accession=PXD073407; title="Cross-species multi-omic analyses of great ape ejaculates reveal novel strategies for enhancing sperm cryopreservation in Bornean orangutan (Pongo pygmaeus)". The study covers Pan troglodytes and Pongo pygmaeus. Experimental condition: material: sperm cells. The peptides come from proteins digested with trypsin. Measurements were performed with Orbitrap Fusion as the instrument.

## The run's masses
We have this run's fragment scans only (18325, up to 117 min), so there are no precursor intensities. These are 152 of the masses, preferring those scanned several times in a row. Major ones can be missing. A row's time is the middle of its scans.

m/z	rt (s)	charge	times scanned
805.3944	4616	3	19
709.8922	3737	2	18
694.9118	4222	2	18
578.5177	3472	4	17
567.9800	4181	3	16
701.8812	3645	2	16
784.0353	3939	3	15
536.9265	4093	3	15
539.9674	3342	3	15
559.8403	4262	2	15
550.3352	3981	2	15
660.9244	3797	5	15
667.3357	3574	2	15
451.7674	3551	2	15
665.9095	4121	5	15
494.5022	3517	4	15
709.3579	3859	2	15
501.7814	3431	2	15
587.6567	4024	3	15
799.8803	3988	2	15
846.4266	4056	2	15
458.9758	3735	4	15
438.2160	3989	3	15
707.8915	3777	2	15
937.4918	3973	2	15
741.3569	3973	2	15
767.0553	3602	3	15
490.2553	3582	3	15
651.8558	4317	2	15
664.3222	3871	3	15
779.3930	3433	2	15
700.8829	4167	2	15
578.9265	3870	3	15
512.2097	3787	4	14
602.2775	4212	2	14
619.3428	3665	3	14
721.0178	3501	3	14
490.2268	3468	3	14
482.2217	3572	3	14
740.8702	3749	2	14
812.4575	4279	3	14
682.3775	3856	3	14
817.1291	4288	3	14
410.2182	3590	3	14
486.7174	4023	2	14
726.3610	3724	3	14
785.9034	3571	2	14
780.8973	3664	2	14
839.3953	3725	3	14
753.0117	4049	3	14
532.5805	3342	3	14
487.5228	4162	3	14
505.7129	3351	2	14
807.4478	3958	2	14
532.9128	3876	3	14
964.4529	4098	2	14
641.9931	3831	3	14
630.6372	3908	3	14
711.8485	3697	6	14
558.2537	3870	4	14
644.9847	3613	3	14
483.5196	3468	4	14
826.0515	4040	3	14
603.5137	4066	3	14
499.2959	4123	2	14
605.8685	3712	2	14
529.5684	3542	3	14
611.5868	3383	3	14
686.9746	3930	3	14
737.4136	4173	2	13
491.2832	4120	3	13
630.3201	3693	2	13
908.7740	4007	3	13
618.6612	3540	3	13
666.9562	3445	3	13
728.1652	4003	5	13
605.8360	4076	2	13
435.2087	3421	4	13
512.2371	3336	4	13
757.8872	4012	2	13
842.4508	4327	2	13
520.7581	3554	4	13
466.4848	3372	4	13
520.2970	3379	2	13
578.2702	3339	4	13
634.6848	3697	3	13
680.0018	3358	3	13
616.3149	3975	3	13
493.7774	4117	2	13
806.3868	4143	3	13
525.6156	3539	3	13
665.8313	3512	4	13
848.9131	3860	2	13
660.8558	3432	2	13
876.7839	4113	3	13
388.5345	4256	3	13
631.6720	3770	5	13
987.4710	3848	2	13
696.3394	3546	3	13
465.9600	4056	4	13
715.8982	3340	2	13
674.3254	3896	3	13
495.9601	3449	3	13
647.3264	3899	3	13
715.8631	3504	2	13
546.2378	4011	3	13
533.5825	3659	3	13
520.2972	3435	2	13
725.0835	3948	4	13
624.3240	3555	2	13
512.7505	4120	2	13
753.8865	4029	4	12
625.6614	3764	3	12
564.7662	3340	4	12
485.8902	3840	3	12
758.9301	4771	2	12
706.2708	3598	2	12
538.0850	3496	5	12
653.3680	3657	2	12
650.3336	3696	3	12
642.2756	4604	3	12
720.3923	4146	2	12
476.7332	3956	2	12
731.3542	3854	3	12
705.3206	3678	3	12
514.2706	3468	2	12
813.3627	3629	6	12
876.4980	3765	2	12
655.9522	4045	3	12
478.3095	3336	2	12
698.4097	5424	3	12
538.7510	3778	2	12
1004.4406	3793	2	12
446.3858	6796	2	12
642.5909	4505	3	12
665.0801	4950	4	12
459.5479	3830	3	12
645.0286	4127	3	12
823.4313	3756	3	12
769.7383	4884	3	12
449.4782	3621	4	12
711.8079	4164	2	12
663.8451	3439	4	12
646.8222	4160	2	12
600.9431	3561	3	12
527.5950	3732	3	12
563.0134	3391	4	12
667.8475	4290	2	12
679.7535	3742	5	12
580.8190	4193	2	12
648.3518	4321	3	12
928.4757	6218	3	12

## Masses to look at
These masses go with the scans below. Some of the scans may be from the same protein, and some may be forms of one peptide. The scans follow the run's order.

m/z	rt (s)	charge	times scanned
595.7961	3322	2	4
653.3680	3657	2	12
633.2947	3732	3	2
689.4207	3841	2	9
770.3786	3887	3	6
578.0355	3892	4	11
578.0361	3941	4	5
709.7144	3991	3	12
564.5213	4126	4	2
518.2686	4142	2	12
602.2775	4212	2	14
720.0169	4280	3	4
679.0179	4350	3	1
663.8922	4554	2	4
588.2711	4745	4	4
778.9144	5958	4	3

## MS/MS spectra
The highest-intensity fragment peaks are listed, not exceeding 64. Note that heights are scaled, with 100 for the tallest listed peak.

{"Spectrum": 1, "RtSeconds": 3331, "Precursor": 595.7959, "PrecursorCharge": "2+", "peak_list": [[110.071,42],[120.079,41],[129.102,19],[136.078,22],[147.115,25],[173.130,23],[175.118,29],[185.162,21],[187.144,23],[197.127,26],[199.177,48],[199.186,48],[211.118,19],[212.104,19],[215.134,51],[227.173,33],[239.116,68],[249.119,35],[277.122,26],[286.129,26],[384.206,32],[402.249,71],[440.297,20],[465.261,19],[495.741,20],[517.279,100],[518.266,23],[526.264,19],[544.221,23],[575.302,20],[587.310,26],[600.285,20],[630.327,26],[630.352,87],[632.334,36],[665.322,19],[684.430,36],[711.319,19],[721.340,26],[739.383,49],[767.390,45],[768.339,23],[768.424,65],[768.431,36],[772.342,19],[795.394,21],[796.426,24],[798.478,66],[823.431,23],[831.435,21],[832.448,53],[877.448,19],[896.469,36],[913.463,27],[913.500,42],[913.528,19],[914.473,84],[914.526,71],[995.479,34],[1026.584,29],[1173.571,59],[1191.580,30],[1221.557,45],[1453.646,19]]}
Labelled peaks: 175.118 y1+ +R; 402.249 y4+ +IGG; 517.279 y5+ +D; 630.352 y6+ +I; 384.206 y7++ +H; 914.473 y8+ +F; 277.122 b2+ +EF; 896.469 y8-H2O+; 249.119 a2+; 110.071 immonium H; 120.079 immonium F
Proposed peptides:
- EFFHIDIGGR 99%
Protein: ADP/ATP translocase (SLC25A31, G2HGB9)

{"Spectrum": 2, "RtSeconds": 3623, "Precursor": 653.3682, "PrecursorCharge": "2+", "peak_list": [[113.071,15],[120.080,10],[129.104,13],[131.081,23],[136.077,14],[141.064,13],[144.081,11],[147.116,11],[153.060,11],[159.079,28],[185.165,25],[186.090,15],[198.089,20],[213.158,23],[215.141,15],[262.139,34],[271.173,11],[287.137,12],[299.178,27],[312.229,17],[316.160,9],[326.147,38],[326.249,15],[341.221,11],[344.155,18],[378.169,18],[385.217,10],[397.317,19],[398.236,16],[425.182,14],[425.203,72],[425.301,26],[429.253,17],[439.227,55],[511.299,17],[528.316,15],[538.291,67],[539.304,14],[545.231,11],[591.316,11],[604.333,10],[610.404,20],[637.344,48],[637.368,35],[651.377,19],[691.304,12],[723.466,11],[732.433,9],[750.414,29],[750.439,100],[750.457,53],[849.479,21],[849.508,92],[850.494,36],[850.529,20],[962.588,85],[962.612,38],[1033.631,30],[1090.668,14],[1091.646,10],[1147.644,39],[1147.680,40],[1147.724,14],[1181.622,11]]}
Labelled peaks: 262.139 y2+ +DK; 425.203 y3+ +Y; 538.291 y4+ +L; 637.344 y5+ +V; 750.439 y6+ +L; 849.508 y7+ +V; 962.588 y8+ +L; 1033.631 y9+ +A; 1090.668 y10+ +G; 1147.680 y11+ +G; 159.079 b2+ +GT; 344.155 b5+ +GGA; 732.433 y6-H2O+; 141.064 b2-H2O+; 198.089 b3-H2O+; 326.147 b5-H2O+; 439.227 b6-H2O+; 651.377 b8-H2O+; 750.457 b9-H2O+; 131.081 a2+; 316.160 a5+; 185.165 internal LV-CO; 213.158 internal LV; 287.137 internal TGGA; 312.229 internal VLV; 341.221 internal GALV; 136.077 immonium Y
Proposed peptides:
- GTGGALVLVLYDK 99%
Protein: ADP/ATP translocase (SLC25A31, G2HGB9)

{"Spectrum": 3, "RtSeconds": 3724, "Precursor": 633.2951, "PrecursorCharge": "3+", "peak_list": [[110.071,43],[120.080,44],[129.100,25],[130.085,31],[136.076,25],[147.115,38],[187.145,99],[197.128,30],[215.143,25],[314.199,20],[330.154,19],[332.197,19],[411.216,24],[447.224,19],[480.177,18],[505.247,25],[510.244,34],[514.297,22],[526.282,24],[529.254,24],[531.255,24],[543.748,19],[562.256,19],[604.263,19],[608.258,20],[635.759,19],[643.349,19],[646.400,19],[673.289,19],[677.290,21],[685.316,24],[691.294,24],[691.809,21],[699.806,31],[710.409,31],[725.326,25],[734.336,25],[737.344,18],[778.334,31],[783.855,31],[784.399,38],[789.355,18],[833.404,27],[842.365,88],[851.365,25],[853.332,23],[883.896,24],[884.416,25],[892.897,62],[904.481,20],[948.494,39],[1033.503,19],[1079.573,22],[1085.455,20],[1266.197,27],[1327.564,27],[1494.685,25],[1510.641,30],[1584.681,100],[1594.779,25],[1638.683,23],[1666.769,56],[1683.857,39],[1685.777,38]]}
Labelled peaks: 147.115 y1+ +K; 332.197 y3+ +GQ; 447.224 y4+ +D; 1085.455 y9+; 1327.564 y11+ +LE; 699.806 y12++ +A; 1584.681 y14+ +AD; 842.365 y15++ +V; 892.897 y16++ +T; 215.143 b2+ +LT; 129.100 y1-H2O+; 130.085 y1-NH3+; 691.294 y12-NH3++; 783.855 y14-H2O++; 883.896 y16-H2O++; 197.128 b2-H2O+; 187.145 a2+; 120.080 immonium F
Proposed peptides:
- LTVADALEPVQFEDGQK with a calcium ion in place of two protons (+37.947 Da); the site is not settled 90%
Protein: cAMP-dependent protein kinase type I-alpha regulatory subunit (PRKAR1A, A0A6D2WZ93)

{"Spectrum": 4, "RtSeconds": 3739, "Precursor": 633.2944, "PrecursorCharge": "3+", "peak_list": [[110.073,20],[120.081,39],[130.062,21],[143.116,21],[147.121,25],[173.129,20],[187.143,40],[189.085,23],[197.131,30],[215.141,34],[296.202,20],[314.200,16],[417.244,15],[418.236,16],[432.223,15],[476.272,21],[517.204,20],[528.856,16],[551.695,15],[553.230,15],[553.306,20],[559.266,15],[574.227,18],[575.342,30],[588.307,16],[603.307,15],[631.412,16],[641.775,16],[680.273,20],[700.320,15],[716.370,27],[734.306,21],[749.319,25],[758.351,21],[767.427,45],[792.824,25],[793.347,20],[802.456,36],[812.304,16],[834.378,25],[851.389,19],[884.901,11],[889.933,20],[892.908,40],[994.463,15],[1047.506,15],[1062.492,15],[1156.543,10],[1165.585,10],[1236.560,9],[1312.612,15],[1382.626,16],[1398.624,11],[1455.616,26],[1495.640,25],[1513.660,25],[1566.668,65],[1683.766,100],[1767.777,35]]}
Labelled peaks: 1398.624 y12+; 1513.660 y13+ +D; 1683.766 y15+ +VA; 892.908 y16++ +T; 215.141 b2+ +LT; 851.389 b8+; 1047.506 b10+ +PV; 1495.640 y13-H2O+; 1767.777 y16-NH3+; 197.131 b2-H2O+; 296.202 b3-H2O+; 553.306 b6-H2O+; 187.143 a2+; 120.081 immonium F
Proposed peptides:
- LTVADALEPVQFEDGQK plus a calcium ion in place of two protons (+37.947 Da), site not determined 40%
Protein: cAMP-dependent protein kinase type I-alpha regulatory subunit (PRKAR1A, A0A6D2WZ93), if the peptide is right

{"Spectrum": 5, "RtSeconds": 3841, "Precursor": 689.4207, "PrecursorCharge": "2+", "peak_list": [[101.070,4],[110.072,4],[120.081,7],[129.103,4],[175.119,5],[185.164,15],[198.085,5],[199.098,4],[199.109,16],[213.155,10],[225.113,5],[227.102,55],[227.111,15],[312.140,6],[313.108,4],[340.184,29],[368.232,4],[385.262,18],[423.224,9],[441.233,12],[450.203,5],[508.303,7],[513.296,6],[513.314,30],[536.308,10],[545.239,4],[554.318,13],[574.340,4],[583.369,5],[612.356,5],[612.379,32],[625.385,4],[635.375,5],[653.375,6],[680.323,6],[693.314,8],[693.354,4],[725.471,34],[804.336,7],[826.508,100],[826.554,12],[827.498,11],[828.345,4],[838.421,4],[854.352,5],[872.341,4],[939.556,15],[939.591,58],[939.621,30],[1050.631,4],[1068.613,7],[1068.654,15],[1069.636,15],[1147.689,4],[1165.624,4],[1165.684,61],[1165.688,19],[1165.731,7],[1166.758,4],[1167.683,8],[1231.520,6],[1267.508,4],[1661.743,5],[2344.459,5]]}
Labelled peaks: 175.119 y1+ +R; 385.262 y3+ +PL; 513.314 y4+ +Q; 612.379 y5+ +V; 725.471 y6+ +L; 826.508 y7+ +T; 939.591 y8+ +L; 1068.654 y9+ +E; 1165.688 y10+ +P; 653.375 b6+; 368.232 y3-NH3+; 1050.631 y9-H2O+; 1147.689 y10-H2O+; 574.340 y10-H2O++; 635.375 b6-H2O+; 185.164 a2+; 199.109 internal PE-CO; 227.102 internal PE; 340.184 internal LPE; 441.233 internal PELT; 554.318 internal PELTL; 101.070 immonium Q
Proposed peptides:
- VLPELTLVQPLR 99%
Protein: Actin like 9 (ACTL9, H2RE37)

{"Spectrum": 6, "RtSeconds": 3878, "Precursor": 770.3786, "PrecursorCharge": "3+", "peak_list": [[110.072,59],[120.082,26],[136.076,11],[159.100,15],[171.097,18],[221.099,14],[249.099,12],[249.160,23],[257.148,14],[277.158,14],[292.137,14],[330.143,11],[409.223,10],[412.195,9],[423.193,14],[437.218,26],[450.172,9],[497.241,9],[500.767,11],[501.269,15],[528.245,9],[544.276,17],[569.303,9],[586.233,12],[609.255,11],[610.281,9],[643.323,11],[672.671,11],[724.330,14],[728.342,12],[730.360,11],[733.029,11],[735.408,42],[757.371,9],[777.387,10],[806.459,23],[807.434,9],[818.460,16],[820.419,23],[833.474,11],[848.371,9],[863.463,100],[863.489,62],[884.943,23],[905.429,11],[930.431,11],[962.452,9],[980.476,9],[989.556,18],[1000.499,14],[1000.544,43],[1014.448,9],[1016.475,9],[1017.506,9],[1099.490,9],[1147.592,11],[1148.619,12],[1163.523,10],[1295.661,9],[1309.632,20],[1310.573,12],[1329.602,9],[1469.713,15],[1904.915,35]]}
Labelled peaks: 735.408 y6+; 806.459 y7+ +A; 863.463 y8+ +G; 1000.544 y9+ +H; 500.767 y9++; 1147.592 y10+ +F; 1904.915 y17+; 277.158 b2+ +IY; 728.342 b6+; 1309.632 b11+; 249.160 a2+; 437.218 internal HEGI; 110.072 immonium H; 120.082 immonium F; 136.076 immonium Y
Proposed peptides:
- IYQHEGISSFFHGAFSNVLR 90%
Protein: ADP/ATP translocase (SLC25A31, G2HGB9)

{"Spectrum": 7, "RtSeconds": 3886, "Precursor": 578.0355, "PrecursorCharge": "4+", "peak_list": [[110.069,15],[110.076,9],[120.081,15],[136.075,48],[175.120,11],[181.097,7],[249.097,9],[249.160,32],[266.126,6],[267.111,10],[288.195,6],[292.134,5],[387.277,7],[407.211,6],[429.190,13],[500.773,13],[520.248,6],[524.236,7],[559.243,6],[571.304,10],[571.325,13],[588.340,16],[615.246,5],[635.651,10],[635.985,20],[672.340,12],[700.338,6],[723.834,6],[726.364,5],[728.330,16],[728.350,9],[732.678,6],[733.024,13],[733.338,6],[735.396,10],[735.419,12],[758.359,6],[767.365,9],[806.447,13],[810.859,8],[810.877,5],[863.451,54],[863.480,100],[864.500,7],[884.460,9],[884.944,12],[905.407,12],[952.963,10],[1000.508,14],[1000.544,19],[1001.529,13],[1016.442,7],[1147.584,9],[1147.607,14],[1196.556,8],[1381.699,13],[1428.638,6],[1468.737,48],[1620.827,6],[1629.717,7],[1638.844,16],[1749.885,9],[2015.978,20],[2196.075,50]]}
Same neutral mass as scan 6, at another charge and at about the same time. Recurring here: that scan's b6+, y6+, y7+, y8+, y9+, y9++ and y10+.
Labelled peaks: 175.120 y1+ +R; 387.277 y3+ +VL; 588.340 y5+ +SN; 735.419 y6+ +F; 806.447 y7+ +A; 863.480 y8+ +G; 1000.544 y9+ +H; 500.773 y9++; 1147.607 y10+ +F; 1381.699 y12+ +SF; 1468.737 y13+ +S; 1638.844 y15+ +GI; 884.460 y16++ +E; 952.963 y17++ +H; 635.651 y17+++; 2196.075 y19+ +YQ; 732.678 y19+++; 728.330 b6+; 723.834 b12++; 571.325 y5-NH3+; 726.364 y13-NH3++; 1620.827 y15-H2O+; 1749.885 y16-H2O+; 2015.978 y18-NH3+; 249.160 a2+; 249.097 internal HE-H2O; 266.126 internal QH; 267.111 internal HE; 429.190 internal YQH; 110.069 immonium H; 120.081 immonium F; 136.075 immonium Y; 635.985 y17+++ isotope
Proposed peptides:
- IYQHEGISSFFHGAFSNVLR 99%
Protein: ADP/ATP translocase (SLC25A31, G2HGB9)

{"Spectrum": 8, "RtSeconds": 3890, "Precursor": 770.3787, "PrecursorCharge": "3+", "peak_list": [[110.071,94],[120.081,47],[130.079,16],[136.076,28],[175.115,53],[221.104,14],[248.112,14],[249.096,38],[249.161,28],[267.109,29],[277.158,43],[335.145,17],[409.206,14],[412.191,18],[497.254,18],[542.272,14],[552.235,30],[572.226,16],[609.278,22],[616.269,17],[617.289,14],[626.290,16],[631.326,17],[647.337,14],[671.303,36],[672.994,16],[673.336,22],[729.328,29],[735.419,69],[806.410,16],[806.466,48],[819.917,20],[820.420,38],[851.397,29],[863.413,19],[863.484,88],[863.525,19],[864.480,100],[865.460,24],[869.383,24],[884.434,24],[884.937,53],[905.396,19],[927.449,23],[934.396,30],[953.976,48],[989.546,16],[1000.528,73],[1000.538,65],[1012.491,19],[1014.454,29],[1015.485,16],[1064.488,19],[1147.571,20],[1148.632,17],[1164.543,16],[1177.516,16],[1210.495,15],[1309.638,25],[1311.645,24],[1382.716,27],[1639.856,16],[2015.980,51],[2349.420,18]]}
The same precursor as scan 6 and at about the same time. Recurring here: that scan's b2+, b11+, y6+, y7+ and y9+.
Labelled peaks: 175.115 y1+ +R; 735.419 y6+; 806.466 y7+ +A; 863.484 y8+ +G; 1000.528 y9+ +H; 819.917 y15++; 884.434 y16++ +E; 277.158 b2+ +IY; 542.272 b4+ +QH; 671.303 b5+ +E; 1015.485 b9+; 1309.638 b11+ +FF; 2015.980 y18-NH3+; 249.161 a2+; 110.071 immonium H; 120.081 immonium F; 136.076 immonium Y; 820.420 y15++ isotope
Proposed peptides:
- IYQHEGISSFFHGAFSNVLR 90%
Protein: ADP/ATP translocase (SLC25A31, G2HGB9)

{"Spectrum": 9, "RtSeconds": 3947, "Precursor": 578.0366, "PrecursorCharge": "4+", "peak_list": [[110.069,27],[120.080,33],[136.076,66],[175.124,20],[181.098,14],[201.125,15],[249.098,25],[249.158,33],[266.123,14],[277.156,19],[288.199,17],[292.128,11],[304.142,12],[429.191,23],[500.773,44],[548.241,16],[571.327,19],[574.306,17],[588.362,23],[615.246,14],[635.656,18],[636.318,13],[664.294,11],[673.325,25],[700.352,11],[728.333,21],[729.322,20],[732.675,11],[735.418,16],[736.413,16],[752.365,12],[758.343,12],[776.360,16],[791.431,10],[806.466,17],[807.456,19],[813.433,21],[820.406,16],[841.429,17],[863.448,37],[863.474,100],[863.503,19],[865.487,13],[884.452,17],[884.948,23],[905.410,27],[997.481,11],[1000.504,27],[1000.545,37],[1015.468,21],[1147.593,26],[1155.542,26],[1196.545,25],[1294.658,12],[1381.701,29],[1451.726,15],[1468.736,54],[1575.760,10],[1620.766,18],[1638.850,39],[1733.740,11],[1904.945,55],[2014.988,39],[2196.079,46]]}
Same neutral mass as scan 8, at another charge. The peaks in common include that scan's b2+, b9+, y6+, y7+, y8+, y9+ and y16++.
Labelled peaks: 288.199 y2+ +LR; 735.418 y6+; 806.466 y7+ +A; 863.474 y8+ +G; 1000.545 y9+ +H; 500.773 y9++; 1147.593 y10+ +F; 574.306 y10++; 1294.658 y11+ +F; 1381.701 y12+ +S; 1468.736 y13+ +S; 1638.850 y15+ +GI; 884.452 y16++ +E; 1904.945 y17+ +H; 635.656 y17+++; 2196.079 y19+ +YQ; 277.156 b2+ +IY; 728.333 b6+; 841.429 b7+ +I; 1015.468 b9+ +SS; 752.365 b13++; 571.327 y5-NH3+; 1451.726 y13-NH3+; 2014.988 y18-H2O+; 997.481 b9-H2O+; 249.158 a2+; 813.433 a7+; 201.125 internal IS; 292.128 internal YQ; 429.191 internal YQH; 110.069 immonium H; 120.080 immonium F; 136.076 immonium Y; 884.948 y16++ isotope
Proposed peptides:
- IYQHEGISSFFHGAFSNVLR 99%
Protein: ADP/ATP translocase (SLC25A31, G2HGB9)

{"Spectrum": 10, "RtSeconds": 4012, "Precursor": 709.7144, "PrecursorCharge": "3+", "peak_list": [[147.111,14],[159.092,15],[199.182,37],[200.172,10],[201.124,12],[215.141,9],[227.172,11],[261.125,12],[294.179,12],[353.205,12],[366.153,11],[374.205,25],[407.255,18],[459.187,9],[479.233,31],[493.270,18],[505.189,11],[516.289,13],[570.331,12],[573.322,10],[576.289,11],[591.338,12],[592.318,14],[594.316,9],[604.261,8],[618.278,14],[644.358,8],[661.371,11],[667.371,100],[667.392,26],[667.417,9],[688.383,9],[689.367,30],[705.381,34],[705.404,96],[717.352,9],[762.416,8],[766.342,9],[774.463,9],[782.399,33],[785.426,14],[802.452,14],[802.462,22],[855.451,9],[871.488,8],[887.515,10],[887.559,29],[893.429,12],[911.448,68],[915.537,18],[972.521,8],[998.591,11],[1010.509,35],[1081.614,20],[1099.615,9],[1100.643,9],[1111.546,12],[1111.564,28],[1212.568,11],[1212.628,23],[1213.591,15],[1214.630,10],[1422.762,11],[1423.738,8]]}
Labelled peaks: 147.111 y1+ +K; 294.179 y2+ +F; 570.331 y4+ +YL; 667.392 y5+ +P; 782.399 y6+ +D; 911.448 y7+ +E; 1010.509 y8+ +V; 1111.564 y9+ +T; 1212.628 y10+ +T; 1422.762 y12+ +PL; 227.172 b2+ +LI; 705.404 b6+; 353.205 b6++; 802.452 b7+ +P; 915.537 b8+ +L; 893.429 y7-H2O+; 688.383 b6-NH3+; 785.426 b7-NH3+; 998.591 b9-H2O+; 1099.615 b10-H2O+; 199.182 a2+; 774.463 a7+; 201.124 internal TV; 261.125 internal PY; 366.153 internal NHN; 374.205 internal PYL; 479.233 internal LNHN; 505.189 internal EDPY
Proposed peptides:
- LILNHNPLTTVEDPYLFK 99%
Protein: Leucine rich repeat containing 37, member A2 (LRRC37A2, K7CQL0)

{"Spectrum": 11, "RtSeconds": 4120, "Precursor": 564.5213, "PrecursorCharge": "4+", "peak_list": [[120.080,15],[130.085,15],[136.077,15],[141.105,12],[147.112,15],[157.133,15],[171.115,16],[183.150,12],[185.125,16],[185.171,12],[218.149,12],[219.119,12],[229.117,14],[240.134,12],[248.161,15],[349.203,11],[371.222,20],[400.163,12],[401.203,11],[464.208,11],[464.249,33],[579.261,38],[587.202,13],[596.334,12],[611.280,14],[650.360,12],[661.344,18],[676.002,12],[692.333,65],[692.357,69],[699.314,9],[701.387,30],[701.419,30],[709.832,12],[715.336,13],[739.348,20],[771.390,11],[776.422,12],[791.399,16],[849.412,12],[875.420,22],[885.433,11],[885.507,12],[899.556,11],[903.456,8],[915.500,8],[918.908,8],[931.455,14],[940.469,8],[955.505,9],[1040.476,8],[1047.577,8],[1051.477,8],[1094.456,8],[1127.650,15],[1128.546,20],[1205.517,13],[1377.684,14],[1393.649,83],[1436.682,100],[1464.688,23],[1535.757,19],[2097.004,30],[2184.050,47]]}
Labelled peaks: 147.112 y1+ +K; 248.161 y2+ +T; 349.203 y3+ +T; 579.261 y5+ +DD; 692.357 y6+ +I; 791.399 y7+ +V; 2097.004 y19+; 2184.050 y20+ +S; 1393.649 b13+; 1464.688 b14+ +A; 130.085 y1-NH3+; 931.455 y17-NH3++; 1436.682 a14+; 120.080 immonium F
Proposed peptides:
- ASAFALQEQPVVNAVIDDTTK with a calcium ion in place of two protons (+37.947 Da) (unlocalised) 40%
Protein: Dihydrolipoyllysine-residue succinyltransferase component of 2-oxoglutarate dehydrogenase complex, mitochondrial (DLST, K7BEL6), if the peptide is right

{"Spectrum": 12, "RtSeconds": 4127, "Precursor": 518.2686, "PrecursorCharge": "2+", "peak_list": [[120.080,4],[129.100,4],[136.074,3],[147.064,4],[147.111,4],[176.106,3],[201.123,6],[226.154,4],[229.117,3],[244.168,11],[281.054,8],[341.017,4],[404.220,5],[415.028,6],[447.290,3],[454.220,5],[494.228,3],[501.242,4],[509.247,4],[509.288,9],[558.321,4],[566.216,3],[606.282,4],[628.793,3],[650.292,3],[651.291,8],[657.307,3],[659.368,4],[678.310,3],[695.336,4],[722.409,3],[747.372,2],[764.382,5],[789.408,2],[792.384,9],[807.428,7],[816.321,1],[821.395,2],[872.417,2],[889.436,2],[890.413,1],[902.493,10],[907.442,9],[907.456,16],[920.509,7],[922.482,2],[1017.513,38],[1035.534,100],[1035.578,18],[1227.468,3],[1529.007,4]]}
Labelled peaks: 147.111 y1+ +K; 244.168 y2+ +P; 807.428 y7+; 404.220 y7++; 920.509 y8+ +I; 229.117 b2+ +DI; 566.216 b5+ +LAD[+37.9469]; 792.384 b7+ +LI; 889.436 b8+ +P; 226.154 y2-H2O+; 606.282 y5-NH3+; 789.408 y7-H2O+; 902.493 y8-H2O+; 201.123 a2+
Proposed peptides:
- DILADLIPK plus a calcium ion in place of two protons (+37.947 Da), site not determined 90%
Protein: Citrate synthase (CS, K7BWL5)

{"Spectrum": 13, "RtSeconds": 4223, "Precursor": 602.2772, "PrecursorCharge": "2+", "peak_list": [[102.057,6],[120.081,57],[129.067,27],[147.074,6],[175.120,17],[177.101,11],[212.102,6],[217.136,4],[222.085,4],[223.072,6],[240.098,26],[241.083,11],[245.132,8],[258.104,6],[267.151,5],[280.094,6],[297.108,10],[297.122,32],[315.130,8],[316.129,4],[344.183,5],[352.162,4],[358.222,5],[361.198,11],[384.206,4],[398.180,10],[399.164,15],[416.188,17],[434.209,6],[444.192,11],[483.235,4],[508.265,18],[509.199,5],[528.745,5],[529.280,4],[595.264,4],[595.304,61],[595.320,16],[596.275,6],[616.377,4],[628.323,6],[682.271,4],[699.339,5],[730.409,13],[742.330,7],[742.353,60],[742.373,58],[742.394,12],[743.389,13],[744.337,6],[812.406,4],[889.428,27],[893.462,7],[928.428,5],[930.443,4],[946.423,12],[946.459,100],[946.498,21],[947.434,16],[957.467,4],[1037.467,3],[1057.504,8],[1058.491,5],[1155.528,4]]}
Labelled peaks: 175.120 y1+ +R; 361.198 y2+ +W; 508.265 y3+ +F; 595.304 y4+ +S; 742.373 y5+ +F; 889.428 y6+ +F; 946.459 y7+ +G; 258.104 b2+ +EQ; 315.130 b3+ +G; 1057.504 y8-NH3+; 240.098 b2-H2O+; 241.083 b2-NH3+; 297.122 b3-H2O+; 444.192 b4-H2O+; 102.057 a1+; 120.081 immonium F
Proposed peptides:
- EQGFFSFWR 99%
Protein: ADP/ATP translocase (SLC25A31, G2HGB9)

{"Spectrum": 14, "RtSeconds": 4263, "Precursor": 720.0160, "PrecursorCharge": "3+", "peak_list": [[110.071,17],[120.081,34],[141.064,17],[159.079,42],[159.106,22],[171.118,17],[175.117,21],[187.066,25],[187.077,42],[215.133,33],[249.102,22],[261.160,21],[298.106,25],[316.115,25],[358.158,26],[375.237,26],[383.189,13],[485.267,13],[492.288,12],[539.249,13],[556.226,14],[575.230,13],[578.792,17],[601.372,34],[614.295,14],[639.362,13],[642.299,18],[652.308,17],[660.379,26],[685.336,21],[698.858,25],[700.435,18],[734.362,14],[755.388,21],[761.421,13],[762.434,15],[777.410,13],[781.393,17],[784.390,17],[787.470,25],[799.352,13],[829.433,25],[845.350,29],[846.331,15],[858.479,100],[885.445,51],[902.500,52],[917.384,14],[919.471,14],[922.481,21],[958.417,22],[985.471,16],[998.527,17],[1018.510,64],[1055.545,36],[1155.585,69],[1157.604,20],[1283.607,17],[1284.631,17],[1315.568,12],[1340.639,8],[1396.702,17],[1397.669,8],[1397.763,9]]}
Labelled peaks: 175.117 y1+ +R; 375.237 y3+ +SL; 660.379 y5+ +WV; 761.421 y6+ +T; 858.479 y7+ +P; 1018.510 y8+ +C[+57.0215]; 1155.585 y9+ +H; 1283.607 y10+ +Q; 1396.702 y11+ +L; 698.858 y11++; 316.115 b3+ +GEE; 298.106 b3-H2O+; 985.471 b8-H2O+; 159.079 a2+; 492.288 internal ILQH; 110.071 immonium H; 120.081 immonium F
Proposed peptides:
- GEEWFILQHC[+57.0215]PTWVSLR 99%
Protein: Fascin (FSCN3, G2HJ99)

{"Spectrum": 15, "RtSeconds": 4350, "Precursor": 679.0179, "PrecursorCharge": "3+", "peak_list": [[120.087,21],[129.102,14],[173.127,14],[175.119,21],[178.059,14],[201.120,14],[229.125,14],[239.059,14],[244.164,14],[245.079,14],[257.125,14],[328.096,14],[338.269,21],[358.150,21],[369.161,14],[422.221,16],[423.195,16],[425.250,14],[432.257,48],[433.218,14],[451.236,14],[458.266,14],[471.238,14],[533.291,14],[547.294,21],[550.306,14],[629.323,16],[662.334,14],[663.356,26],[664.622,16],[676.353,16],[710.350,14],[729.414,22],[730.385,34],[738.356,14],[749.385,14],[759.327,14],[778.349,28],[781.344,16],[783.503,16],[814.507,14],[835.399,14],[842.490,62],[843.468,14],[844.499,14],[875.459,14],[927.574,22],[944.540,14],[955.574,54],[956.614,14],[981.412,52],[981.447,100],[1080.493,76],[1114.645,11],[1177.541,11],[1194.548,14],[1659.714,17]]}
Labelled peaks: 175.119 y1+ +R; 432.257 y4+ +GIS; 547.294 y5+ +D; 981.412 y9+; 1080.493 y10+ +V; 201.120 b3++ +RPF; 729.414 b7+; 842.490 b8+ +L; 955.574 b9+ +I; 759.327 y7-H2O+; 927.574 a9+
Proposed peptides:
- RPFGISALIVGFDDDGISR 90%
Protein: Proteasome subunit alpha type (PSMA8, A0A6D2XPM9)

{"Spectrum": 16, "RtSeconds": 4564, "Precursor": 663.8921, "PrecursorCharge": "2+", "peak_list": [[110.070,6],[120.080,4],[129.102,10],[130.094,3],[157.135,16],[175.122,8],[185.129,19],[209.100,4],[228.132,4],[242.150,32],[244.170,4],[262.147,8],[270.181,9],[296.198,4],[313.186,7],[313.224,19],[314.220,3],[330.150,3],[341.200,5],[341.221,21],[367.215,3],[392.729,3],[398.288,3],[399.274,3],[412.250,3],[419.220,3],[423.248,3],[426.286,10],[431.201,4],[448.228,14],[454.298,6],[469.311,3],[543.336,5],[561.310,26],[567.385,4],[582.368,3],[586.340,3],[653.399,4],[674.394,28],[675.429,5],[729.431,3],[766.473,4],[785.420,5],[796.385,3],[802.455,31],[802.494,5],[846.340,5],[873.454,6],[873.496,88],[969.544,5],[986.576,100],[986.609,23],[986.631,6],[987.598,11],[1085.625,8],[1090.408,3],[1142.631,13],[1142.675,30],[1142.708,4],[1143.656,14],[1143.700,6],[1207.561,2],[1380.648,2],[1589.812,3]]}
Labelled peaks: 175.122 y1+ +R; 262.147 y2+ +S; 448.228 y3+ +W; 561.310 y4+ +I; 674.394 y5+ +L; 802.455 y6+ +Q; 873.496 y7+ +A; 986.576 y8+ +L; 1085.625 y9+ +V; 543.336 y9++; 1142.675 y10+ +G; 185.129 b2+ +AL; 242.150 b3+ +G; 341.221 b4+ +V; 454.298 b5+ +L; 653.399 b7+ +AQ; 766.473 b8+ +L; 431.201 y3-NH3+; 785.420 y6-NH3+; 392.729 y6-H2O++; 969.544 y8-NH3+; 157.135 a2+; 313.224 a4+; 270.181 internal LGV; 313.186 internal LAQ
Proposed peptides:
- ALGVLAQLIWSR 99%
Protein: Citrate synthase (CS, K7BWL5)

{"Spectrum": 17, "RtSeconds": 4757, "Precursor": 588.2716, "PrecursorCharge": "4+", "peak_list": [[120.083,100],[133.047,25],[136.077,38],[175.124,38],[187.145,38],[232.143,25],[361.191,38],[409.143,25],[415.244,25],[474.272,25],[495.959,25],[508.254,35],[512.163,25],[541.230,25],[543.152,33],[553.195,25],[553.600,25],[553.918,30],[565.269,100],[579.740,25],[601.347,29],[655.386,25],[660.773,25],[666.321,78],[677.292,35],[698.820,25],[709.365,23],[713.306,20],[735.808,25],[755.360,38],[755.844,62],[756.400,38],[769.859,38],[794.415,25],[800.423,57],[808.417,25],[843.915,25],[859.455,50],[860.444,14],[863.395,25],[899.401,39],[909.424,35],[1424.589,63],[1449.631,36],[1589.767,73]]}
Labelled peaks: 232.143 y2+ +GR; 508.254 y4+ +FE; 565.269 y5+ +G; 666.321 y6+ +T; 409.143 b4+; 863.395 b8+; 1424.589 b14+; 120.083 immonium F
Proposed peptides:
- ADLAQNVLLC[+57.0215]GGSSLFTGFEGR + a calcium ion in place of two protons (+37.947 Da) (site open) 40%
Protein: Actin like 9 (ACTL9, H2RE37), if the peptide is right

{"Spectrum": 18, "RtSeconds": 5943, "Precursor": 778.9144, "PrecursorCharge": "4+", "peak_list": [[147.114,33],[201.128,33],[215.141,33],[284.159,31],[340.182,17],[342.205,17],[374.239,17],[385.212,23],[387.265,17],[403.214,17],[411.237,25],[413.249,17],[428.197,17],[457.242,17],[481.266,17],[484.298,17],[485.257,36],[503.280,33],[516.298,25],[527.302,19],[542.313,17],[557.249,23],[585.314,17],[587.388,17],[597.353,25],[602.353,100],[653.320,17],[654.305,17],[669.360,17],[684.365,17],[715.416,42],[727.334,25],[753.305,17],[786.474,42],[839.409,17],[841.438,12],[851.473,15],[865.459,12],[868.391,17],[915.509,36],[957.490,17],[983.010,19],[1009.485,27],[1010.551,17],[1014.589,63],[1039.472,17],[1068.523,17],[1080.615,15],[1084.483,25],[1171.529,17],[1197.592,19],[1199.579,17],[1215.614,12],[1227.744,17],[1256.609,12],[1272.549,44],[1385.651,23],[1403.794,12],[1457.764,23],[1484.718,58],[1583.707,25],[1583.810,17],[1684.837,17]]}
Labelled peaks: 147.114 y1+ +K; 374.239 y3+ +NL; 503.280 y4+ +E; 602.353 y5+ +V; 786.474 y7+ +AI; 915.509 y8+ +E; 1014.589 y9+ +V; 215.141 b2+ +TL; 403.214 b4+ +ST; 516.298 b5+ +I; 1583.810 b16+; 585.314 y5-NH3+; 284.159 b3-H2O+; 385.212 b4-H2O+; 597.353 b6-H2O+
Proposed peptides:
- TLSTIVTSTDAASVVHSTDLVVEAIVENLK 90%
Protein: Hydroxyacyl-coenzyme A dehydrogenase, mitochondrial (HADH, A0A6D2XCQ0)

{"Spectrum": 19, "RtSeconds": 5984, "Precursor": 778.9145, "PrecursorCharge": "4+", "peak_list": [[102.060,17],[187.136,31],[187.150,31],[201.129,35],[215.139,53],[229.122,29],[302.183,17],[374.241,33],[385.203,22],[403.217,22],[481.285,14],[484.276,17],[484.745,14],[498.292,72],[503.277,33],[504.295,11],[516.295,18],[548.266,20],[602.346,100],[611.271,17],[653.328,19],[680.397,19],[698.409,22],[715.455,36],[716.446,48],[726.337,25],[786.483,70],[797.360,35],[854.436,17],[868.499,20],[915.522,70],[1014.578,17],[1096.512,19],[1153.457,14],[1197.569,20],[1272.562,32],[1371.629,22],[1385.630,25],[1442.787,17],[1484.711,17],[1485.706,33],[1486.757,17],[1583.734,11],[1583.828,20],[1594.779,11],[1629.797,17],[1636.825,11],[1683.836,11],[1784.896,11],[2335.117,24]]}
Same precursor as scan 18. Recurring here: that scan's b5+, b16+, y3+, y4+, y5+, y7+, y8+ and y9+.
Labelled peaks: 374.241 y3+ +NLK; 503.277 y4+ +E; 602.346 y5+ +V; 786.483 y7+ +AI; 915.522 y8+ +E; 1014.578 y9+ +V; 1442.787 y13+; 215.139 b2+ +TL; 403.217 b4+ +ST; 516.295 b5+ +I; 1583.828 b16+; 385.203 b4-H2O+; 498.292 b5-H2O+; 698.409 b7-H2O+
Proposed peptides:
- TLSTIVTSTDAASVVHSTDLVVEAIVENLK 90%
Protein: Hydroxyacyl-coenzyme A dehydrogenase, mitochondrial (HADH, A0A6D2XCQ0)

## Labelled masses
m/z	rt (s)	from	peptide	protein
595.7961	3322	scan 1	EFFHIDIGGR	SLC25A31
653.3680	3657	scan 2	GTGGALVLVLYDK	SLC25A31
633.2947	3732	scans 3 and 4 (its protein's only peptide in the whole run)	LTVADALEPVQFEDGQK with a calcium ion in place of two protons (+37.947 Da) (unlocalised)	PRKAR1A (rests on one peptide)
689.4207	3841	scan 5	VLPELTLVQPLR	ACTL9
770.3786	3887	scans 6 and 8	IYQHEGISSFFHGAFSNVLR	SLC25A31
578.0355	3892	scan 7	IYQHEGISSFFHGAFSNVLR	SLC25A31
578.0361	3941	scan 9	IYQHEGISSFFHGAFSNVLR	SLC25A31
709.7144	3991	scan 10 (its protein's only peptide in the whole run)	LILNHNPLTTVEDPYLFK	LRRC37A2 (rests on one peptide)
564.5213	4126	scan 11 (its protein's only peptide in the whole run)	ASAFALQEQPVVNAVIDDTTK with a calcium ion in place of two protons (+37.947 Da); the site is not settled (only a guess)	DLST, if the peptide is right (rests on one peptide)
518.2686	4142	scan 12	DILADLIPK plus a calcium ion in place of two protons (+37.947 Da), site not determined	Citrate synthase (K7BWL5)
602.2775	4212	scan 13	EQGFFSFWR	SLC25A31
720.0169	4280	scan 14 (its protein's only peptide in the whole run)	GEEWFILQHC[+57.0215]PTWVSLR	FSCN3 (rests on one peptide)
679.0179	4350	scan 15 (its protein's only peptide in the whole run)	RPFGISALIVGFDDDGISR	PSMA8 (rests on one peptide)
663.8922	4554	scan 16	ALGVLAQLIWSR	Citrate synthase (K7BWL5)
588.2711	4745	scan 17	ADLAQNVLLC[+57.0215]GGSSLFTGFEGR plus a calcium ion in place of two protons (+37.947 Da), site not determined (only a guess)	ACTL9, if the peptide is right
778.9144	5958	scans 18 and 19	TLSTIVTSTDAASVVHSTDLVVEAIVENLK	HADH

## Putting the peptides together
- Scans 1, 2, 6, 7, 8, 9 and 13: 4 peptides of ADP/ATP translocase (SLC25A31, G2HGB9). These scans cover residues 76-84, 271-303 and 306-315 of its 315 residues.
- Scans 12 and 16: 2 peptides of Citrate synthase (CS, K7BWL5). These scans cover residues 35-43 and 429-440 of its 466 residues.